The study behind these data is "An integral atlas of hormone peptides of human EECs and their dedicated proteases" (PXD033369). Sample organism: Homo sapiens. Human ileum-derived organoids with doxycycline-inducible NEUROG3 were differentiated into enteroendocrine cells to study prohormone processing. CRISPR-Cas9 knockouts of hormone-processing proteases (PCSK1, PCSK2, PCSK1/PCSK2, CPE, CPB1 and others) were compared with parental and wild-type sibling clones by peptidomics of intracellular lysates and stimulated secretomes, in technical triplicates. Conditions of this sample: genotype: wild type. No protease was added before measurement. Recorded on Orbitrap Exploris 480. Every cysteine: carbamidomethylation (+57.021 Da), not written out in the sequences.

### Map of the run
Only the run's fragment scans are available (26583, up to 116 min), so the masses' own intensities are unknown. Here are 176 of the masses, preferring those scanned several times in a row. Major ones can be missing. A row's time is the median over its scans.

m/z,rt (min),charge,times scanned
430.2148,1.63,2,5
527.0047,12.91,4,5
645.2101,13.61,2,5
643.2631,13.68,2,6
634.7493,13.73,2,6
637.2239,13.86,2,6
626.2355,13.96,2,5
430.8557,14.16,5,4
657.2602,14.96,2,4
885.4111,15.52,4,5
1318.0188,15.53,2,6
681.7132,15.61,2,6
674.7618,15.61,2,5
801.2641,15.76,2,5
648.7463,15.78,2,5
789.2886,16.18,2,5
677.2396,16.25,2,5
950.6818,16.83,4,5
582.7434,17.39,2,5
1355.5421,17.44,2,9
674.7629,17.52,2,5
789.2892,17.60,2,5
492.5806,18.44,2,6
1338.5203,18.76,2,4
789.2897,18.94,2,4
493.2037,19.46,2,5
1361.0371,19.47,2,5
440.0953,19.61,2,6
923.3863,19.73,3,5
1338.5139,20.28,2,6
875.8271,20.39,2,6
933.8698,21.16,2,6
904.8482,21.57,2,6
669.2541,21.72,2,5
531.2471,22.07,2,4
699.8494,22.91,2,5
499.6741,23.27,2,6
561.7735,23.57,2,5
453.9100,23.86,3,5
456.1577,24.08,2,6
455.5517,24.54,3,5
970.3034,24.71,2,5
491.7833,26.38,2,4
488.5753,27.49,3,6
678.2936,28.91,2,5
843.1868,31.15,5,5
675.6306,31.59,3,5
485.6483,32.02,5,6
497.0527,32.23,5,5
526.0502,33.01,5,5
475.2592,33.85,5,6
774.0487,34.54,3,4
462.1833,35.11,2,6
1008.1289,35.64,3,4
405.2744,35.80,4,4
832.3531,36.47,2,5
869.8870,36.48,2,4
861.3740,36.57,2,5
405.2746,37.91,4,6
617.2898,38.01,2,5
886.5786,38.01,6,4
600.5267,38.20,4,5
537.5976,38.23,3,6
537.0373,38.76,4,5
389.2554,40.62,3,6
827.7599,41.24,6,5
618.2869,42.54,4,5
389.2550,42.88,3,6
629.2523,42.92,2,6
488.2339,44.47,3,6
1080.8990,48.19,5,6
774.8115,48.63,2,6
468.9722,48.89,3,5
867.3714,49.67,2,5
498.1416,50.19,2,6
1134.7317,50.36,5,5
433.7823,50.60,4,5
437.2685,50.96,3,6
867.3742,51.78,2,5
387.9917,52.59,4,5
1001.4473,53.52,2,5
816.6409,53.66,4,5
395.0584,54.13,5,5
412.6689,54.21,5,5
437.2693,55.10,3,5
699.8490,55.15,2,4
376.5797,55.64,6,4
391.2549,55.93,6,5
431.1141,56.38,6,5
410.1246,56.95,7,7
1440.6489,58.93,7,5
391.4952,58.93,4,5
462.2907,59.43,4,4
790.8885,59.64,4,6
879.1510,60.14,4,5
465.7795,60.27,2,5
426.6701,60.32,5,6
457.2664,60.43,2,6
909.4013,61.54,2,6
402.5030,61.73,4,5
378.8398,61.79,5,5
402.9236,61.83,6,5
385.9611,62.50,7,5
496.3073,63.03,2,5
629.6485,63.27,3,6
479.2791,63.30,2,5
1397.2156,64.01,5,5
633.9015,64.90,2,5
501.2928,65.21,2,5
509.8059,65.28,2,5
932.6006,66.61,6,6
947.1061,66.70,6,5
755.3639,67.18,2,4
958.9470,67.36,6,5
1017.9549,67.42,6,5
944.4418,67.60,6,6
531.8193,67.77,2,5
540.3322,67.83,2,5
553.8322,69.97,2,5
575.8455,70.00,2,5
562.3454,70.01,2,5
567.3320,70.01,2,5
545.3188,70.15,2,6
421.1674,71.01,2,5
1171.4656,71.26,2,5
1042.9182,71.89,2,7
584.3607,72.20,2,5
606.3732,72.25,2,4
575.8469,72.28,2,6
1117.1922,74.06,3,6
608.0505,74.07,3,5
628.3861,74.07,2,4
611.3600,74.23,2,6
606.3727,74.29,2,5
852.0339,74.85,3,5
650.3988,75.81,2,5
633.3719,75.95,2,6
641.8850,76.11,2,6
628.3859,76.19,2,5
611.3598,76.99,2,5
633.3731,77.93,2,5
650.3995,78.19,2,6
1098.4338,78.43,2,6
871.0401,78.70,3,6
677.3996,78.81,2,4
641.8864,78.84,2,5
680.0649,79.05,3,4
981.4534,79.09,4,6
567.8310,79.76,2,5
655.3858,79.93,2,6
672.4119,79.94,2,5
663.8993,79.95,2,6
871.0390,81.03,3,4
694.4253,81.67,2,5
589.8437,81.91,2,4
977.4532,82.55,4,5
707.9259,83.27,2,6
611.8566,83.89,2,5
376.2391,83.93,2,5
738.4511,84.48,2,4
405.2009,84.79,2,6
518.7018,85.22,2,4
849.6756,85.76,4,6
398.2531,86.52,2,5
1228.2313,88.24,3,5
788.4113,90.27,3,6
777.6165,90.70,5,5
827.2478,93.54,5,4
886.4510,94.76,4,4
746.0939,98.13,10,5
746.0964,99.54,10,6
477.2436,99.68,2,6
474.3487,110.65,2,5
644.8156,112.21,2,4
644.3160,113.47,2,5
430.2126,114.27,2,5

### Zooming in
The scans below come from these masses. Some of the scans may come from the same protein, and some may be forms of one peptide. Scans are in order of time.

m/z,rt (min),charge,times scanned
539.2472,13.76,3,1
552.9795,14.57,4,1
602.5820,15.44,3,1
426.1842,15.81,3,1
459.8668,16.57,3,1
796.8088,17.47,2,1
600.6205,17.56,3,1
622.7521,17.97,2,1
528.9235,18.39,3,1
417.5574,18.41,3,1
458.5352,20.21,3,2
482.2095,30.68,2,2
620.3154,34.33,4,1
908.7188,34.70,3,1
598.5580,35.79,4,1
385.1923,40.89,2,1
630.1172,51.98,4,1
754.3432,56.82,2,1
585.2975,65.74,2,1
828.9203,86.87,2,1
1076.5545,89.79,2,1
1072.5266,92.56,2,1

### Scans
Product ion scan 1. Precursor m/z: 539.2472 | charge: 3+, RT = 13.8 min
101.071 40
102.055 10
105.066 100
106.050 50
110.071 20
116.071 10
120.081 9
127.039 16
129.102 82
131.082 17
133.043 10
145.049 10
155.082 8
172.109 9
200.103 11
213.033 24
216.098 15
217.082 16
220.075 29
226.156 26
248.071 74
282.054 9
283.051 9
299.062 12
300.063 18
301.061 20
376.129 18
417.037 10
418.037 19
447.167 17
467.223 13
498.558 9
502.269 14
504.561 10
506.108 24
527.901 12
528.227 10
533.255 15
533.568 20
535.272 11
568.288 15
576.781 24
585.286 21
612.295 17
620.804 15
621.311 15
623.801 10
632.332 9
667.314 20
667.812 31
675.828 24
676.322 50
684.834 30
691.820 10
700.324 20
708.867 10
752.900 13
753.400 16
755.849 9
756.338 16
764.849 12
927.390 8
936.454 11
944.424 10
Labelled peaks: y1 +S 106.050, y8 944.424, y10 2+ +PK 585.286, y11 2+ +A 620.804, y12 2+ +Q 684.834, y13 2+ +C 764.849, b2 +SC 248.071, b3 +Q 376.129, b4 +A 447.167, b10 2+ 568.288, b12 2+ +CS 691.820, b13 2+ +Q 755.849, y2-H2O 216.098, y2-NH3 217.082, y8-NH3 927.390, y11-NH3 2+ 612.295, y12-H2O 2+ 675.828, y12-NH3 2+ 676.322, b7-NH3 756.338, a2 220.075, prec-NH3 3+ 533.568, internal QA-CO 172.109, internal QA 200.103, internal PK 226.156, immonium Q 101.071, immonium F 120.081, immonium C(cam) 133.043, y11 2+ M+1 621.311
Leading candidate: SCQAPKTFKSCSQS
ID confidence: confident, 99%

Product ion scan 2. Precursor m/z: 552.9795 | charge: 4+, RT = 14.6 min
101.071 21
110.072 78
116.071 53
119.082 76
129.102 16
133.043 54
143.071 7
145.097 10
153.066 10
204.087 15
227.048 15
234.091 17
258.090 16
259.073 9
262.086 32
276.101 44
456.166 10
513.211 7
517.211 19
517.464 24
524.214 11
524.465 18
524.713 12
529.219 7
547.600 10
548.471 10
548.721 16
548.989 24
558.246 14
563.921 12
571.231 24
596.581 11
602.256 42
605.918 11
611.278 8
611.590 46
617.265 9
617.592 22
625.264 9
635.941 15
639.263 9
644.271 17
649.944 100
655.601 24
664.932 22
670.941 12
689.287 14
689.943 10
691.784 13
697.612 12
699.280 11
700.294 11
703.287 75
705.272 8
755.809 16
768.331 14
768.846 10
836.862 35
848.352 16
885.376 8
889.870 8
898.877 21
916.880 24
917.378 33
Labelled peaks: y1 +P 116.071, y2 +C 276.101, y5 +GTH 571.231, y16 3+ 649.944, y17 3+ +C 703.287, b2 +TC 262.086, b11 2+ 691.784, b12 2+ +Q 755.809, b14 2+ +QG 848.352, b15 2+ +T 898.877, y2-H2O 258.090, b15-H2O 2+ 889.870, a2 234.091, prec-H2O 4+ 548.471, prec-NH3 4+ 548.721, internal GTHC 456.166, immonium Q 101.071, immonium H 110.072, immonium C(cam) 133.043
Leading candidate: TCSCSRGRWACQQGTHCP
ID confidence: confident, 99%

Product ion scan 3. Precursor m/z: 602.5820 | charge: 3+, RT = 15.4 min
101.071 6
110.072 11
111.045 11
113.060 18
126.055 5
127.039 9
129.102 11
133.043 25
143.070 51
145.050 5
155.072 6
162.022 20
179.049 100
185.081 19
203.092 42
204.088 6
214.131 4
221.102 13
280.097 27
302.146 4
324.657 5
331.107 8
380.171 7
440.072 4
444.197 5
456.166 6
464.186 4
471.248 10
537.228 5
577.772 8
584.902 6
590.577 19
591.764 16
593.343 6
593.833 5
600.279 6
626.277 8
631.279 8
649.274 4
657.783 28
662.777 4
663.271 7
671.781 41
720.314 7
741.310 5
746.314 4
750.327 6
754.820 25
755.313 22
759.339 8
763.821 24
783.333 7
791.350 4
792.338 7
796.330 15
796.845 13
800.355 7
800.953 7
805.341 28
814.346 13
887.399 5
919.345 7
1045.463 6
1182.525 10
Labelled peaks: y1 +C 179.049, y2 +T 280.097, y4 +PS 464.186, y8 919.345, b2 +GR 214.131, b4 +WA 471.248, b5 +C 631.279, b6 +Q 759.339, b6 2+ 380.171, b7 +Q 887.399, b7 2+ 444.197, b9 +GT 1045.463, b10 +H 1182.525, b10 2+ 591.764, b11 2+ +C 671.781, b12 2+ +P 720.314, b13 2+ +S 763.821, b14 2+ +T 814.346, b11-H2O 2+ 662.777, b11-NH3 2+ 663.271, b13-H2O 2+ 754.820, b13-NH3 2+ 755.313, b14-H2O 2+ 805.341, internal GTHC 456.166, immonium Q 101.071, immonium H 110.072, immonium C(cam) 133.043
Leading candidate: GRWACQQGTHCPSTC
ID confidence: confident, 99%

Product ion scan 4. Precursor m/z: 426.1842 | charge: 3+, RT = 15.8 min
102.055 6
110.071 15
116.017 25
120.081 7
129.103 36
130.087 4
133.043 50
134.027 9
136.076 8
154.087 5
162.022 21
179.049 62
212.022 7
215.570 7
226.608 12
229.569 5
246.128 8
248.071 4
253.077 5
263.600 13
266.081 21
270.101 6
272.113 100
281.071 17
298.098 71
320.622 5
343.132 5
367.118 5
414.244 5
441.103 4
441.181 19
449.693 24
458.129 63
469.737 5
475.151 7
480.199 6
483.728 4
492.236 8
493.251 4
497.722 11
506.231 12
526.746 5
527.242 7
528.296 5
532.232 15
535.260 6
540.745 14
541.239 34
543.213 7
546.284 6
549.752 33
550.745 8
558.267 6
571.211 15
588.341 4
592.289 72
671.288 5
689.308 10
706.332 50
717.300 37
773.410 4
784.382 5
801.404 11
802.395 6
Labelled peaks: y1 +C 179.049, y2 +S 266.081, y5 +GRL 592.289, y6 +N 706.332, b2 +CH 298.098, b3 +C 458.129, b3 2+ 229.569, b4 +I 571.211, b5 2+ +N 343.132, b7 2+ +GR 449.693, b8 2+ +L 506.231, b9 2+ +S 549.752, y2-H2O 248.071, y6-NH3 689.308, y7-H2O 801.404, y7-NH3 802.395, b7-NH3 2+ 441.181, b8-NH3 2+ 497.722, b9-H2O 2+ 540.745, b9-NH3 2+ 541.239, a1 133.043, a2 270.101, internal GRLS 414.244, immonium H 110.071
Leading candidate: CHCINGRLSC
ID confidence: confident, 99%

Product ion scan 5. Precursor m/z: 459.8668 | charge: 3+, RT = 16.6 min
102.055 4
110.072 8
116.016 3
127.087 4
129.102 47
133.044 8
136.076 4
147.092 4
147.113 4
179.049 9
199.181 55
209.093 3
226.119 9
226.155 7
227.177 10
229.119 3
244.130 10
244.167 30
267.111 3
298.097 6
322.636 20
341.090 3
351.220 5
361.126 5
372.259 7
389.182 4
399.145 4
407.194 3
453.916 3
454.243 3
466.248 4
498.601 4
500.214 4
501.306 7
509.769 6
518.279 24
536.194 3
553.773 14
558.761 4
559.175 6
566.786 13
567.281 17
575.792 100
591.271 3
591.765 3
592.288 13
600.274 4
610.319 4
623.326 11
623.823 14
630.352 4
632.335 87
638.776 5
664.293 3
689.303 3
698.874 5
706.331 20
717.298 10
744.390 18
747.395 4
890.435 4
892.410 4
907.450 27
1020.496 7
Compared with scan 4, the neutral mass is about 101.05 Da heavier. Shared peaks include that scan's y1, y5 and y6. Moved by the same mass, divided by the ion's charge: that scan's b2 to 399.145 (b3 here), b3 to 559.175 (b4 here), b7 2+ to 500.214 (b8 2+ here), b9 2+ to 600.274 (b10 2+ here).
Labelled peaks: y1 +C 179.049, y5 592.288, y6 +N 706.331, y9 2+ +HCI 558.761, y10 2+ +C 638.776, b3 +TCH 399.145, b4 +C 559.175, b8 2+ 500.214, b10 2+ +LS 600.274, y6-NH3 689.303, b10-H2O 2+ 591.271, b10-NH3 2+ 591.765, immonium H 110.072, immonium C(cam) 133.044
Leading candidate: TCHCINGRLSC
ID confidence: probable, 90%

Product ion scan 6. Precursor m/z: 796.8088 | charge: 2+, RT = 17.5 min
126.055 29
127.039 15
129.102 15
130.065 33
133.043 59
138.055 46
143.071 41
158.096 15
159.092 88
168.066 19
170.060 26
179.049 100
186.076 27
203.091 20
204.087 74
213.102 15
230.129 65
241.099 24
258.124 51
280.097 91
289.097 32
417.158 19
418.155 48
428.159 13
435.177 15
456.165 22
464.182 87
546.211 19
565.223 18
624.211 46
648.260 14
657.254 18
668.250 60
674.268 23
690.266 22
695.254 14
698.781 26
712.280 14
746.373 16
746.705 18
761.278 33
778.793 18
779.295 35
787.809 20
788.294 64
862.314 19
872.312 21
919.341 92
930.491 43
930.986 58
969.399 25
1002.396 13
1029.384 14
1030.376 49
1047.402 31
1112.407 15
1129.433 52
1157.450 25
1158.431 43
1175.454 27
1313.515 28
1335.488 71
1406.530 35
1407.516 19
Relative to scan 3, this peptide measures about 213.12 Da lighter. The peaks in common include scan 3's y1, y2, y4 and y8. Shifted by that mass: that scan's b4 to 258.124 (b2 here), b5 to 418.155 (b3 here), b6 to 546.211 (b4 here), b7 to 674.268 (b5 here), b10 to 969.399 (b8 here).
Labelled peaks: y1 +C 179.049, y2 +T 280.097, y4 +PS 464.182, y5 +C 624.211, y6 +H 761.278, y7 +T 862.314, y8 +G 919.341, y9 +Q 1047.402, y10 +Q 1175.454, y11 +C 1335.488, y11 2+ 668.250, y12 +A 1406.530, b2 +WA 258.124, b3 +C 418.155, b4 +Q 546.211, b5 +Q 674.268, b8 +GTH 969.399, b9 +C 1129.433, b9 2+ 565.223, b11 +PS 1313.515, b11 2+ 657.254, y9-H2O 1029.384, y9-NH3 1030.376, y10-H2O 1157.450, y10-NH3 1158.431, y12-NH3 2+ 695.254, b9-NH3 1112.407, b11-H2O 2+ 648.260, b12-H2O 2+ 698.781, a2 230.129, prec-H2O 2+ 787.809, prec-NH3 2+ 788.294, internal CQ 289.097, internal CQQ 417.158, internal GTHC 456.165, immonium C(cam) 133.043, immonium W 159.092
Leading candidate: WACQQGTHCPSTC
ID confidence: confident, 99%

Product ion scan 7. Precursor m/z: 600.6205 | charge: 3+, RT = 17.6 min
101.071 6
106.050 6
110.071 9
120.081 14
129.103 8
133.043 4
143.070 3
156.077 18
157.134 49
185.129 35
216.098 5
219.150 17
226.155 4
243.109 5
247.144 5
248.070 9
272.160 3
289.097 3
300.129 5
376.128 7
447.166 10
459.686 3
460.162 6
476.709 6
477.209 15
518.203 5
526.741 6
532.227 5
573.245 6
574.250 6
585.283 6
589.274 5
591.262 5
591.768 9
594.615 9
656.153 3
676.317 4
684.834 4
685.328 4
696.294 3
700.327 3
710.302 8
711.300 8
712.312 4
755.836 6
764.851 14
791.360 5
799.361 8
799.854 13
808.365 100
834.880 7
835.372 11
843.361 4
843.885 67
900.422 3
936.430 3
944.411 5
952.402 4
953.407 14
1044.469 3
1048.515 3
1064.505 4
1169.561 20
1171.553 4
Relative to scan 1, this peptide measures about 184.12 Da heavier. Recurring here: that scan's y1, y8, y10 2+, y12 2+ and y13 2+.
Labelled peaks: y1 +S 106.050, y6 696.294, y7 +F 843.361, y8 +T 944.411, y10 +PK 1169.561, y10 2+ 585.283, y12 2+ +QA 684.834, y13 2+ +C 764.851, y14 2+ +S 808.365, y15 2+ +A 843.885, b2 +LA 185.129, b3 +S 272.160, y2-H2O 216.098, y12-NH3 2+ 676.317, y13-H2O 2+ 755.836, y14-H2O 2+ 799.361, y14-NH3 2+ 799.854, y15-H2O 2+ 834.880, y15-NH3 2+ 835.372, b7-NH3 711.300, a2 157.134, prec-H2O 3+ 594.615, prec 2+ 900.422, internal PK 226.155, internal SC 248.070, internal CQ 289.097, internal SCQ 376.128, internal ASCQ 447.166, immonium Q 101.071, immonium F 120.081, immonium C(cam) 133.043
Leading candidate: LASCQAPKTFKSCSQS
ID confidence: confident, 99%

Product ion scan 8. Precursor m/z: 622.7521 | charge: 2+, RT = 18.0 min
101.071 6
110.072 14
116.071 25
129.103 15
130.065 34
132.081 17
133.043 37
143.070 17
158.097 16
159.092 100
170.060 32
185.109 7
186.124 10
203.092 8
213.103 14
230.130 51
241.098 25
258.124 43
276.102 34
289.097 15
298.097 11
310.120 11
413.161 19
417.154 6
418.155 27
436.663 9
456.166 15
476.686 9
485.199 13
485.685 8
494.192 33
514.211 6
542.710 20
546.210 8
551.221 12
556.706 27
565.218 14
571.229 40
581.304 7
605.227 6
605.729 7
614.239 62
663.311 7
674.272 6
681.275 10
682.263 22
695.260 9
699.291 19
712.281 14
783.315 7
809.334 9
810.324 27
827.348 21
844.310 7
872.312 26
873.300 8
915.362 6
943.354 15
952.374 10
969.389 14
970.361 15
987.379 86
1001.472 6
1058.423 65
Against scan 6, this peptide measures about 348.11 Da lighter. Recurring here: that scan's b2, b3, b4, b5 and b9 2+. Shifted by that mass: scan 6's y4 to 116.071 (y1 here), y5 to 276.102 (y2 here), y6 to 413.161 (y3 here), y7 to 514.211 (y4 here), y8 to 571.229 (y5 here).
Labelled peaks: y1 +P 116.071, y2 +C 276.102, y3 +H 413.161, y4 +T 514.211, y5 +G 571.229, y6 +Q 699.291, y7 +Q 827.348, y8 +C 987.379, y8 2+ 494.192, y9 +A 1058.423, b2 +WA 258.124, b3 +C 418.155, b4 +Q 546.210, b5 +Q 674.272, b8 2+ +GTH 485.199, b9 2+ +C 565.218, y6-H2O 681.275, y6-NH3 682.263, y7-H2O 809.334, y7-NH3 810.324, y8-NH3 970.361, y8-NH3 2+ 485.685, b8-NH3 952.374, b8-NH3 2+ 476.686, b9-NH3 2+ 556.706, a2 230.130, prec-NH3 2+ 614.239, internal CQ 289.097, internal HC 298.097, internal CQQ 417.154, internal GTHC 456.166, immonium Q 101.071, immonium H 110.072, immonium C(cam) 133.043, immonium W 159.092
Leading candidate: WACQQGTHCP
ID confidence: confident, 99%

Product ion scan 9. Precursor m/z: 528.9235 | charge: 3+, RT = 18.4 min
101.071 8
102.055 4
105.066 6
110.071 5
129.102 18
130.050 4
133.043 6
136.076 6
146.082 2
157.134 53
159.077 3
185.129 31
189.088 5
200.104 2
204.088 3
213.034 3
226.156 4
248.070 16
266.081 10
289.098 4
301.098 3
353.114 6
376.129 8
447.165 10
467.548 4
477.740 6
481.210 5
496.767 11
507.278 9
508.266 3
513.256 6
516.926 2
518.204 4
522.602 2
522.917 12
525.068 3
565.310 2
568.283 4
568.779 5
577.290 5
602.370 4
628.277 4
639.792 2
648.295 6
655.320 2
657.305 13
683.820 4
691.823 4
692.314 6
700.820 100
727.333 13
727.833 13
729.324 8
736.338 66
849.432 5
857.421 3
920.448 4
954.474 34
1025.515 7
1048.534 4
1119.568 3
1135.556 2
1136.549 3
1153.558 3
Against scan 7, the neutral mass is about 215.09 Da lighter. The peaks in common include that scan's b2. Moved by the same mass, divided by the ion's charge: that scan's y6 to 481.210 (y4 here), y7 to 628.277 (y5 here), y8 to 729.324 (y6 here), y10 to 954.474 (y8 here), y10 2+ to 477.740 (y8 2+ here).
Labelled peaks: y2 +CS 266.081, y3 +S 353.114, y4 +K 481.210, y5 +F 628.277, y6 +T 729.324, y7 +K 857.421, y8 +P 954.474, y8 2+ 477.740, y9 +A 1025.515, y9 2+ 513.256, y10 2+ +Q 577.290, y11 2+ +C 657.305, y12 2+ +S 700.820, y12 3+ 467.548, y13 2+ +A 736.338, b2 +LA 185.129, y2-H2O 248.070, y10-H2O 1135.556, y10-NH3 1136.549, y10-H2O 2+ 568.283, y10-NH3 2+ 568.779, y11-H2O 2+ 648.295, y12-NH3 2+ 692.314, y13-H2O 2+ 727.333, a2 157.134, prec-H2O 3+ 522.917, internal AS 159.077, internal QA 200.104, internal PK 226.156, internal CQ 289.098, internal SCQ 376.129, internal ASCQ 447.165, internal PKTFK 602.370, immonium Q 101.071, immonium C(cam) 133.043, y13-H2O 2+ M+1 727.833
Leading candidate: LASCQAPKTFKSCS
ID confidence: confident, 99%

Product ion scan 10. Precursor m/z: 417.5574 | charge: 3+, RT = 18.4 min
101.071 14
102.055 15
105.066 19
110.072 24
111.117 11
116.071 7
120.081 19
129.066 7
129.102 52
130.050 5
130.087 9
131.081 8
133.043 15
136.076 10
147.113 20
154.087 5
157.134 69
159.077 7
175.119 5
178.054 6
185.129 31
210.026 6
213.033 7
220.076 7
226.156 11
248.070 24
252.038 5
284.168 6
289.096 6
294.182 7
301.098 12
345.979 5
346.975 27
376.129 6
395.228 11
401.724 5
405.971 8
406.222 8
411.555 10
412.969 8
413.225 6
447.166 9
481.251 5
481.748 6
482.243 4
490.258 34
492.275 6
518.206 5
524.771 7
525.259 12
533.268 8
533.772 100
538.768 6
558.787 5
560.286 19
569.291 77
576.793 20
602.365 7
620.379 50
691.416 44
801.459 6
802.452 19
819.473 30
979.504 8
Against scan 9, the neutral mass is about 334.10 Da lighter. Recurring here: that scan's b2. Moved by the same mass: scan 9's y4 to 147.113 (y1 here), y5 to 294.182 (y2 here), y6 to 395.228 (y3 here), y8 to 620.379 (y5 here), y9 to 691.416 (y6 here).
Labelled peaks: y1 +K 147.113, y2 +F 294.182, y3 +T 395.228, y5 +PK 620.379, y6 +A 691.416, y7 +Q 819.473, y8 +C 979.504, y8 2+ 490.258, y9 2+ +S 533.772, y10 2+ +A 569.291, b2 +LA 185.129, y1-H2O 129.102, y1-NH3 130.087, y5-H2O 602.365, y7-H2O 801.459, y7-NH3 802.452, y7-NH3 2+ 401.724, y8-H2O 2+ 481.251, y8-NH3 2+ 481.748, y9-H2O 2+ 524.771, y9-NH3 2+ 525.259, y10-H2O 2+ 560.286, a2 157.134, prec-H2O 3+ 411.555, internal AS-CO 131.081, internal AS 159.077, internal SC-CO 220.076, internal PK 226.156, internal SC 248.070, internal CQ 289.096, internal SCQ 376.129, internal ASCQ 447.166, immonium Q 101.071, immonium F 120.081, immonium C(cam) 133.043
Leading candidate: LASCQAPKTFK
ID confidence: confident, 99%

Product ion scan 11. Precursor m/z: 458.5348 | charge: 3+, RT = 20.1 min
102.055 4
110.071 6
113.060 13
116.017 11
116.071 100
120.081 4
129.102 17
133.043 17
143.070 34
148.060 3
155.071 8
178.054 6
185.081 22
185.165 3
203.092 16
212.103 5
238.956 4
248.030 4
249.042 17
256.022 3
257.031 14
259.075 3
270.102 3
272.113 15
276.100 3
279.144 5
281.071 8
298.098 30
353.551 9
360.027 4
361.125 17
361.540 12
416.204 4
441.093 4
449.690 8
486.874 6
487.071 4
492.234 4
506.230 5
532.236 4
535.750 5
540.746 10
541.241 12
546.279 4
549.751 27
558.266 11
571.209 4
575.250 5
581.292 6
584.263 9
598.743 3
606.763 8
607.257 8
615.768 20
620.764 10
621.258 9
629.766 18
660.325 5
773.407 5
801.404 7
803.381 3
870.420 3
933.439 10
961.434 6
Compared with scan 4, this peptide measures about 97.05 Da heavier. The peaks in common include scan 4's b2, b4, b7 2+, b8 2+ and b9 2+. Moved by the same mass: scan 4's y1 to 276.100 (y2 here), y6 to 803.381 (y7 here).
Labelled peaks: y1 +P 116.071, y2 +C 276.100, y7 803.381, b2 +CH 298.098, b4 +CI 571.209, b7 2+ +NGR 449.690, b8 2+ +L 506.230, b9 2+ +S 549.751, b10 2+ +C 629.766, b9-H2O 2+ 540.746, b9-NH3 2+ 541.241, b10-H2O 2+ 620.764, b10-NH3 2+ 621.258, a1 133.043, a2 270.102, immonium H 110.071
Leading candidate: CHCINGRLSCP
ID confidence: confident, 99%

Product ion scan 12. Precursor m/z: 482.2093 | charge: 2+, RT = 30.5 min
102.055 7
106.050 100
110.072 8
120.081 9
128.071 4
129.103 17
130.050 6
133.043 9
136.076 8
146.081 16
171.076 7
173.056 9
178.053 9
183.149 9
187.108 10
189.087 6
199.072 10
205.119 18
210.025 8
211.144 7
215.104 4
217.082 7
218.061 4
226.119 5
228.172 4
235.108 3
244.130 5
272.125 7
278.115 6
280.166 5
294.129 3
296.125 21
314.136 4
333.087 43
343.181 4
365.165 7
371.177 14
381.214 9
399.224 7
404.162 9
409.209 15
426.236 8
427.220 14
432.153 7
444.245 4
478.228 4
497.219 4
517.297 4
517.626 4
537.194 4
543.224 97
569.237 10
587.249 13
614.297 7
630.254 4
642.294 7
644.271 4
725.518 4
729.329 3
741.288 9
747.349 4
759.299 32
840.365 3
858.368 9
Labelled peaks: y1 +S 106.050, y2 +V 205.119, y5 +CGD 537.194, b2 +ES 217.082, b3 +P 314.136, b4 +L 427.220, b5 +C 587.249, b6 +G 644.271, b7 +D 759.299, b8 +V 858.368, y2-H2O 187.108, y7-H2O 729.329, b2-H2O 199.072, b3-H2O 296.125, b4-H2O 409.209, b5-H2O 569.237, b7-H2O 741.288, a1 102.055, a2 189.087, a4 399.224, internal GD 173.056, internal PL-CO 183.149, internal PL 211.144, internal DV 215.104, internal CG 218.061, internal GDV 272.125, internal CGD 333.087, internal PLC 371.177, internal CGDV 432.153, internal PLCGD 543.224, internal PLCGDV 642.294, immonium C(cam) 133.043
Leading candidate: ESPLCGDVS
ID confidence: confident, 99%

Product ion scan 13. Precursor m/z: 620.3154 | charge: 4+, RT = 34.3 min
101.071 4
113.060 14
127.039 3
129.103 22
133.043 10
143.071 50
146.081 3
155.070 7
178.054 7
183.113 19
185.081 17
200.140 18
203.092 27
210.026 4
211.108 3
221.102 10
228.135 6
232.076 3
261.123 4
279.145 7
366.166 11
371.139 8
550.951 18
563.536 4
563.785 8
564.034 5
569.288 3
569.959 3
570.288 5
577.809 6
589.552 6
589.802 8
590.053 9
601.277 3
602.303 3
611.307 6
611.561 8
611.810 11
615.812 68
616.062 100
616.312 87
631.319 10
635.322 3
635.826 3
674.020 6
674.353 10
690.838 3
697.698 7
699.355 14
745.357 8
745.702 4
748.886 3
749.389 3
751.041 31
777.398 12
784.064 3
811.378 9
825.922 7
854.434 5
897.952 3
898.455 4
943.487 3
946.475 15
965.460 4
Labelled peaks: y3 +PYS 366.166, y9 2+ 577.809, y10 2+ +D 635.322, y11 2+ +Q 699.355, y12 2+ +V 748.886, y13 2+ +G 777.398, y14 2+ +P 825.922, y14 3+ 550.951, y15 2+ +G 854.434, y15 3+ 569.959, y16 2+ +S 897.952, y17 2+ +P 946.475, y17 3+ 631.319, y18 3+ +K 674.020, y19 3+ +A 697.698, y20 3+ +C 751.041, y20 4+ 563.536, y21 3+ +V 784.064, b2 +QV 228.135, y11-NH3 2+ 690.838, b2-NH3 211.108, b3-NH3 371.139, b5-H2O 569.288, b8-NH3 811.378, b10-NH3 965.460, a1 101.071, a2 200.140, prec-H2O 4+ 615.812, prec-NH3 4+ 616.062, internal CA 232.076, internal PY 261.123, immonium C(cam) 133.043, y20 4+ M+1 563.785, y20 4+ M+2 564.034, y15 3+ M+1 570.288, prec-NH3 4+ M+1 616.312, y10 2+ M+1 635.826, y18 3+ M+1 674.353, y12 2+ M+1 749.389, y16 2+ M+1 898.455
Leading candidate: QVCAKPSGPGVQDCMKKLKPYS
ID confidence: confident, 99%

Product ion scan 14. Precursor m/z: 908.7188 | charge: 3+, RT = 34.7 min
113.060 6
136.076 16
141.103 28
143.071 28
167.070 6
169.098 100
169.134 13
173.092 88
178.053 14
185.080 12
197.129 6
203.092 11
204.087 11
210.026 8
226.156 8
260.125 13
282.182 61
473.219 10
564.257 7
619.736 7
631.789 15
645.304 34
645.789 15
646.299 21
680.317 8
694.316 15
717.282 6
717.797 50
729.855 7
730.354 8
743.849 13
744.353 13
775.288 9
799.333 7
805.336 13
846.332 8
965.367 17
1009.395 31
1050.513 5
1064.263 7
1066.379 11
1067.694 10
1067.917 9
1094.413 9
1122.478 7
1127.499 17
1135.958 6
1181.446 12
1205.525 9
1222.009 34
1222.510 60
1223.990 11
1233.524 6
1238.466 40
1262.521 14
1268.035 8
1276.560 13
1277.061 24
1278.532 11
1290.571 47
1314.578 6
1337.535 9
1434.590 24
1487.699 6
Labelled peaks: y2 +PG 173.092, y3 +S 260.125, y6 +PKC 645.304, y7 +C 805.336, y8 +C 965.367, y9 +E 1094.413, y10 +S 1181.446, y11 +G 1238.466, y11 2+ 619.736, y12 +V 1337.535, y13 +P 1434.590, y13 2+ 717.797, y14 2+ +Y 799.333, y22 2+ 1278.532, b2 +PA 169.098, b3 +L 282.182, b10 1127.499, b10 2+ 564.257, b11 +Y 1290.571, b11 2+ 645.789, b12 2+ +P 694.316, b13 2+ +V 743.849, a2 141.103, internal PV-CO 169.134, internal PV 197.129, internal PK 226.156, internal PSCK 473.219, immonium Y 136.076, b13 2+ M+1 744.353
Leading candidate: PALPSCKEDEYPVGSECCPKCSPG
ID confidence: confident, 99%

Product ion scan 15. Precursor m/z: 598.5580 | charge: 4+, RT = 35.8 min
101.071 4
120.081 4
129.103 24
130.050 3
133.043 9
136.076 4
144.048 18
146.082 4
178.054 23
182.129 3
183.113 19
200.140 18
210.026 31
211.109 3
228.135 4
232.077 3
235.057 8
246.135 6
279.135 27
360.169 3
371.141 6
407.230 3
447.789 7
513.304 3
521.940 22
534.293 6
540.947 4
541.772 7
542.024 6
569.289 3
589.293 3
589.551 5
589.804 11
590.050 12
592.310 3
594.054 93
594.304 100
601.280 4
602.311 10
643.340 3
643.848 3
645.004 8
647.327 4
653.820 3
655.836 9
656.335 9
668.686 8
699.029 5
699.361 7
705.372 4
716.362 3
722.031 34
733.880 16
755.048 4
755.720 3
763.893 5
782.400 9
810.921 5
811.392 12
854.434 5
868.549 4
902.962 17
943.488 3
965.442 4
Against scan 13, the neutral mass is about 87.03 Da lighter. The peaks in common include scan 13's b2. Moved by the same mass, divided by the ion's charge: that scan's y3 to 279.135 (y2 here), y9 2+ to 534.293 (y8 2+ here), y11 2+ to 655.836 (y10 2+ here), y12 2+ to 705.372 (y11 2+ here), y13 2+ to 733.880 (y12 2+ here).
Labelled peaks: y2 +PY 279.135, y3 +K 407.230, y8 2+ 534.293, y10 2+ +QD 655.836, y11 2+ +V 705.372, y12 2+ +G 733.880, y13 2+ +P 782.400, y13 3+ 521.940, y14 2+ +G 810.921, y14 3+ 540.947, y15 2+ +S 854.434, y16 2+ +P 902.962, y16 3+ 602.311, y17 3+ +K 645.004, y18 3+ +A 668.686, y19 3+ +C 722.031, y19 4+ 541.772, y20 3+ +V 755.048, b2 +QV 228.135, y10-NH3 2+ 647.327, b2-NH3 211.109, b3-NH3 371.141, b5-H2O 569.289, b13-H2O 2+ 653.820, a1 101.071, a2 200.140, a3 360.169, prec-H2O 4+ 594.054, prec-NH3 4+ 594.304, internal CA 232.077, immonium C(cam) 133.043, immonium Y 136.076, y19 4+ M+1 542.024, y10 2+ M+1 656.335
Leading candidate: QVCAKPSGPGVQDCMKKLKPY
ID confidence: confident, 99%

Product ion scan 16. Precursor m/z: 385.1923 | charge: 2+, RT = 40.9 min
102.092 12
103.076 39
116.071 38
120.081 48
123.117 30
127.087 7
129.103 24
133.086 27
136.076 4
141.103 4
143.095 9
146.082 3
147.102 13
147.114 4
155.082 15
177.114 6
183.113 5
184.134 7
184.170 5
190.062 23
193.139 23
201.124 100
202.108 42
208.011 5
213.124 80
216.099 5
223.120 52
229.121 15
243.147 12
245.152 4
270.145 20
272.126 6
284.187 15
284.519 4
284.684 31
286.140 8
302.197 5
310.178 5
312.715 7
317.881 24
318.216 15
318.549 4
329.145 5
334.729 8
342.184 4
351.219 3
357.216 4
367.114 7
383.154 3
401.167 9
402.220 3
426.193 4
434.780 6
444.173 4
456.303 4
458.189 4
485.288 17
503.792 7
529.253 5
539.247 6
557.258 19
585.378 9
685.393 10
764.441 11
Labelled peaks: y1 +P 116.071, y2 +P 213.124, y3 +G 270.145, b2 +DL 229.121, b3 +G 286.140, b4 +D 401.167, b6 +VG 557.258, b4-H2O 383.154, b6-H2O 539.247, a2 201.124, internal GDV 272.126, internal GDVG 329.145
Leading candidate: DLGDVGPP
ID confidence: confident, 99%

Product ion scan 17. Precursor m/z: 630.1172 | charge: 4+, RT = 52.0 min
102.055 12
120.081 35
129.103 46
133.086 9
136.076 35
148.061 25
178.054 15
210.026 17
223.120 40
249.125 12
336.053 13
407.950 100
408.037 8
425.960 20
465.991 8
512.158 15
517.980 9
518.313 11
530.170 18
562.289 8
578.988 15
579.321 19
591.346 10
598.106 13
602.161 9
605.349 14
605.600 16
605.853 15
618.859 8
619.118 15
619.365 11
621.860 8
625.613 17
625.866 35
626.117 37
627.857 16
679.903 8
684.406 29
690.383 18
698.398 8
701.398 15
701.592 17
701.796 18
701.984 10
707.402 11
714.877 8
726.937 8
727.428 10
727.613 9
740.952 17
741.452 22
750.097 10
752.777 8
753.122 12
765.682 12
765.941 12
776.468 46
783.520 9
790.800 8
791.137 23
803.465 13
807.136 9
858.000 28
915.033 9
Labelled peaks: y1 +E 148.061, y5 562.289, y6 +K 690.383, y7 +L 803.465, y15 3+ 578.988, y18 3+ +KKE 707.402, y19 3+ +K 750.097, y21 4+ +GI 605.349, b7 783.520, b11 2+ 627.857, b12 2+ +L 684.406, b13 2+ +I 740.952, b14 2+ +A 776.468, b14 3+ 517.980, b15 2+ +Y 858.000, b20 3+ 752.777, b21 3+ +N 790.800, b11-H2O 2+ 618.859, a2 129.103, prec-H2O 4+ 625.613, prec-NH3 4+ 625.866, immonium E 102.055, immonium Y 136.076, b14 3+ M+1 518.313, y15 3+ M+1 579.321, y21 4+ M+1 605.600, y21 4+ M+2 605.853, b11-H2O 2+ M+1 619.365, prec-NH3 4+ M+1 626.117, b13 2+ M+1 741.452
Leading candidate: VGIKKKEERADLIAYLKKATNE
ID confidence: confident, 99%

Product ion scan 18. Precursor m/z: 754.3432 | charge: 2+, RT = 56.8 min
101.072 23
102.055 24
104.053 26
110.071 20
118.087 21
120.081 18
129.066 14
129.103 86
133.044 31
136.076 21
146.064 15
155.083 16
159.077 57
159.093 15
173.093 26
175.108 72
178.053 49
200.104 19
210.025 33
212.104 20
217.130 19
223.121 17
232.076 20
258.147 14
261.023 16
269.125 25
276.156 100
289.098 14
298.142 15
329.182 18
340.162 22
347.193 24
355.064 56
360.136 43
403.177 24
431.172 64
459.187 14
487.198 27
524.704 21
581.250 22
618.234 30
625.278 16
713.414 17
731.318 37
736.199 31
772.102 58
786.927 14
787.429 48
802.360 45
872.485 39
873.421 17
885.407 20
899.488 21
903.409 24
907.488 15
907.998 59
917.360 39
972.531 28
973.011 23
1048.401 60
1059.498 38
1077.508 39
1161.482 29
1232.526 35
Labelled peaks: y1 +V 118.087, y2 +G 175.108, y3 +T 276.156, y4 +A 347.193, y10 1077.508, b2 +GA 129.066, b3 +A 200.104, b4 +C 360.136, b5 +A 431.172, b9 917.360, b10 +M 1048.401, b11 +L 1161.482, b12 +A 1232.526, y3-H2O 258.147, y4-H2O 329.182, y10-H2O 1059.498, a2 101.072, a5 403.177, internal PTCQ 487.198, internal PTCQM 618.234, internal PTCQML 731.318, immonium M 104.053, immonium C(cam) 133.044
Leading candidate: GAACAPTCQMLATGV
ID confidence: confident, 99%

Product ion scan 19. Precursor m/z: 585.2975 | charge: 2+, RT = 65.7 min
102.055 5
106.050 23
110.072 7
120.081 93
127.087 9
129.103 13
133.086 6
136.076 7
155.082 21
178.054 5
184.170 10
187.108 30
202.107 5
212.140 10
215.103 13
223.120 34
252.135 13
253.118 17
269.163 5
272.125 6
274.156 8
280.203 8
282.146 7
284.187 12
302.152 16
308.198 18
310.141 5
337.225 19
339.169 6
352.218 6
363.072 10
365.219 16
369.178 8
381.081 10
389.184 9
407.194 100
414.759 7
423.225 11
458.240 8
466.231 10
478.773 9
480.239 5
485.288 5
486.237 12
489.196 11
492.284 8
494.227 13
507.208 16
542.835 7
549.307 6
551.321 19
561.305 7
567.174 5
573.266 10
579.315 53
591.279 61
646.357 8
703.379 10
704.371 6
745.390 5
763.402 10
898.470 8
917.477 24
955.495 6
Labelled peaks: y1 +S 106.050, y2 +F 253.118, y3 +G 310.141, y4 +P 407.194, y5 +S 494.227, y6 +P 591.279, y7 +I 704.371, y9 +PP 898.470, y10 +G 955.495, b2 +DV 215.103, b3 +G 272.125, b4 +P 369.178, b5 +P 466.231, b6 +I 579.315, b8 +PS 763.402, b10 +PG 917.477, y4-H2O 389.184, y6-H2O 573.266, b6-H2O 561.305, b8-H2O 745.390, a2 187.108, a6 551.321, internal GP-CO 127.087, internal GP 155.082, internal GPP 252.135, internal PSP 282.146, internal PGF 302.152, internal PPI 308.198, internal PSPG 339.169, internal GPPI 365.219, internal PSPGF 486.237, internal PPIPS 492.284, internal PIPSPG 549.307, immonium F 120.081
Leading candidate: DVGPPIPSPGFS
ID confidence: confident, 99%

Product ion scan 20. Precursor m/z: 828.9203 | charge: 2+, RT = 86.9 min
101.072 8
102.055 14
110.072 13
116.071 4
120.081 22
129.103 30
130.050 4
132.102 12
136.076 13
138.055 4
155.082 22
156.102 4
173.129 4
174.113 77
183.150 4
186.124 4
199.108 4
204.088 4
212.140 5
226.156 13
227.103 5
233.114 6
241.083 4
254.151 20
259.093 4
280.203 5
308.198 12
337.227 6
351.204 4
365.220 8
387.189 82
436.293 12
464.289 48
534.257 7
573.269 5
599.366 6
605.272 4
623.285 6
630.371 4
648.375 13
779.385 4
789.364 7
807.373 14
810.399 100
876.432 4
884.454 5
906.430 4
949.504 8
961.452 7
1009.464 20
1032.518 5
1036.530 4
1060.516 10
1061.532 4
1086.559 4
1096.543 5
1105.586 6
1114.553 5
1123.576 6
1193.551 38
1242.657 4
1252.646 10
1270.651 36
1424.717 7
Labelled peaks: y2 +VD 233.114, y4 +PG 387.189, y5 +F 534.257, y10 1009.464, y12 +PS 1193.551, b3 +VGP 254.151, b4 +P 351.204, b5 +I 464.289, b7 +PS 648.375, b12 1123.576, b13 +F 1270.651, b15 +PG 1424.717, b13-H2O 1252.646, a2 129.103, a3 226.156, a5 436.293, a13 1242.657, internal GP 155.082, internal PPI 308.198, internal GPPI 365.220, internal PSPGFS 573.269, internal PGFSSF 623.285, immonium F 120.081
Leading candidate: VGPPIPSPGFSSFPGVD
ID confidence: confident, 99%

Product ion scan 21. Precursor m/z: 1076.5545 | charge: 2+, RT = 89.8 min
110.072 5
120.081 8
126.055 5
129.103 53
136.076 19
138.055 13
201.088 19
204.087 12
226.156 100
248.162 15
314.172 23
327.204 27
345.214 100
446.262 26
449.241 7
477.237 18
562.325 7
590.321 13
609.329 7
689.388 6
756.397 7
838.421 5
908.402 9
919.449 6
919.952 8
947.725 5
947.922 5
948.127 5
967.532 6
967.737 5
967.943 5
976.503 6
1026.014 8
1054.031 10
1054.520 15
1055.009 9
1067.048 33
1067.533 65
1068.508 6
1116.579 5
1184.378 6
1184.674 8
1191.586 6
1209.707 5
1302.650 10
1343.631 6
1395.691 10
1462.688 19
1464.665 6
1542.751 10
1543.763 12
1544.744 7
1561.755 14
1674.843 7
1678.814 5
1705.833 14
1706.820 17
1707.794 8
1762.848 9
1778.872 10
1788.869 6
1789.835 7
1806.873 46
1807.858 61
Labelled peaks: no ion series assigned
Leading candidate: unassigned
Seems to contain ions of: EALYLVCGERGFFYTPKT [z=2] - b2 201.088, y2 248.162, b3 314.172, y3 345.214, y4 446.262, b4 477.237, b5 590.321, y5 609.329, b6 689.388, y6 756.397, y9 1116.579, b10 1191.586, y11 1302.650, y13 1561.755

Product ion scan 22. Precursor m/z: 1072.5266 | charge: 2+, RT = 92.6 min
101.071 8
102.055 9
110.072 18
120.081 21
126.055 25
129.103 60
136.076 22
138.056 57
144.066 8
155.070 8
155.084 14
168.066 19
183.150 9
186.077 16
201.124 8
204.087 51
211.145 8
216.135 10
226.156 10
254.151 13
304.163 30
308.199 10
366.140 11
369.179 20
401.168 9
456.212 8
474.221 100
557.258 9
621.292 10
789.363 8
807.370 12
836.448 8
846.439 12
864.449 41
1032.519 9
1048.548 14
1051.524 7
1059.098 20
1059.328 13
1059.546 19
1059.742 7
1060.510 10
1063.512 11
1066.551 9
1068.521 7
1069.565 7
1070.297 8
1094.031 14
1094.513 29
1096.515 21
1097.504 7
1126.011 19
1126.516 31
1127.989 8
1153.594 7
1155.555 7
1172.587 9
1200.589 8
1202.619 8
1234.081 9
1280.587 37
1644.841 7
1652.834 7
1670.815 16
Labelled peaks: y5 474.221, y6 +F 621.292, y11 1096.515, y13 +PS 1280.587, b4 401.168, b6 +VG 557.258, b9 +PPI 864.449, b11 +PS 1048.548, b13 +PG 1202.619, b17 1670.815, y5-H2O 456.212, b9-H2O 846.439, a2 201.124, prec-H2O 2+ 1063.512, internal VGP 254.151, internal PPI 308.199, internal DVGP 369.179, immonium F 120.081
Leading candidate: DLGDVGPPIPSPGFSSFPGVDS
ID confidence: probable, 90%

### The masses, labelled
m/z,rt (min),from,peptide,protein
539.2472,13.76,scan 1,SCQAPKTFKSCSQS,MUC6
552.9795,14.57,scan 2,TCSCSRGRWACQQGTHCP,MUC6
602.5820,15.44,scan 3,GRWACQQGTHCPSTC,MUC6
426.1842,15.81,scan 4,CHCINGRLSC,MUC6
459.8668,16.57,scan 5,TCHCINGRLSC,MUC6
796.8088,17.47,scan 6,WACQQGTHCPSTC,MUC6
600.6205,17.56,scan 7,LASCQAPKTFKSCSQS,MUC6
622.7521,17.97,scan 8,WACQQGTHCP,MUC6
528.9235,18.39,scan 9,LASCQAPKTFKSCS,MUC6
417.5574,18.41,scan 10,LASCQAPKTFK,MUC6
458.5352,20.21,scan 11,CHCINGRLSCP,MUC6
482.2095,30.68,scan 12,ESPLCGDVS,MUC6
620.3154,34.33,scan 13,QVCAKPSGPGVQDCMKKLKPYS,CCL15
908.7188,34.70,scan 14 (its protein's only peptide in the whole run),PALPSCKEDEYPVGSECCPKCSPG,TNFRSF14 (rests on one peptide)
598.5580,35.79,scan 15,QVCAKPSGPGVQDCMKKLKPY,CCL15
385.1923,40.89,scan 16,DLGDVGPP,OLFM4
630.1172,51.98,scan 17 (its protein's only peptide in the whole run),VGIKKKEERADLIAYLKKATNE,CYCS (rests on one peptide)
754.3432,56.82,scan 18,GAACAPTCQMLATGV,MUC6
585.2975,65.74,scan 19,DVGPPIPSPGFS,OLFM4
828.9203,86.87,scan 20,VGPPIPSPGFSSFPGVD,OLFM4
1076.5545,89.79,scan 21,no label,-
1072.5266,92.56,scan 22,DLGDVGPPIPSPGFSSFPGVDS,OLFM4

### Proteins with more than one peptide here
- Scans 1, 2, 3, 4, 5, 6, 7, 8, 9, 10, 11, 12 and 18: 13 peptides of Mucin-6 (MUC6, Q6W4X9). These scans cover residues 743-754, 761-776, 782-796, 848-868 and 1033-1041 of its 2439 residues.
- Scans 13 and 15: 2 peptides of C-C motif chemokine 15 (CCL15, Q16663). These scans cover residues 91-112 of its 113 residues.
- Scans 16, 19, 20 and 22: 4 peptides of Olfactomedin-4 (OLFM4, Q6UX06). These scans cover residues 21-42 of its 510 residues.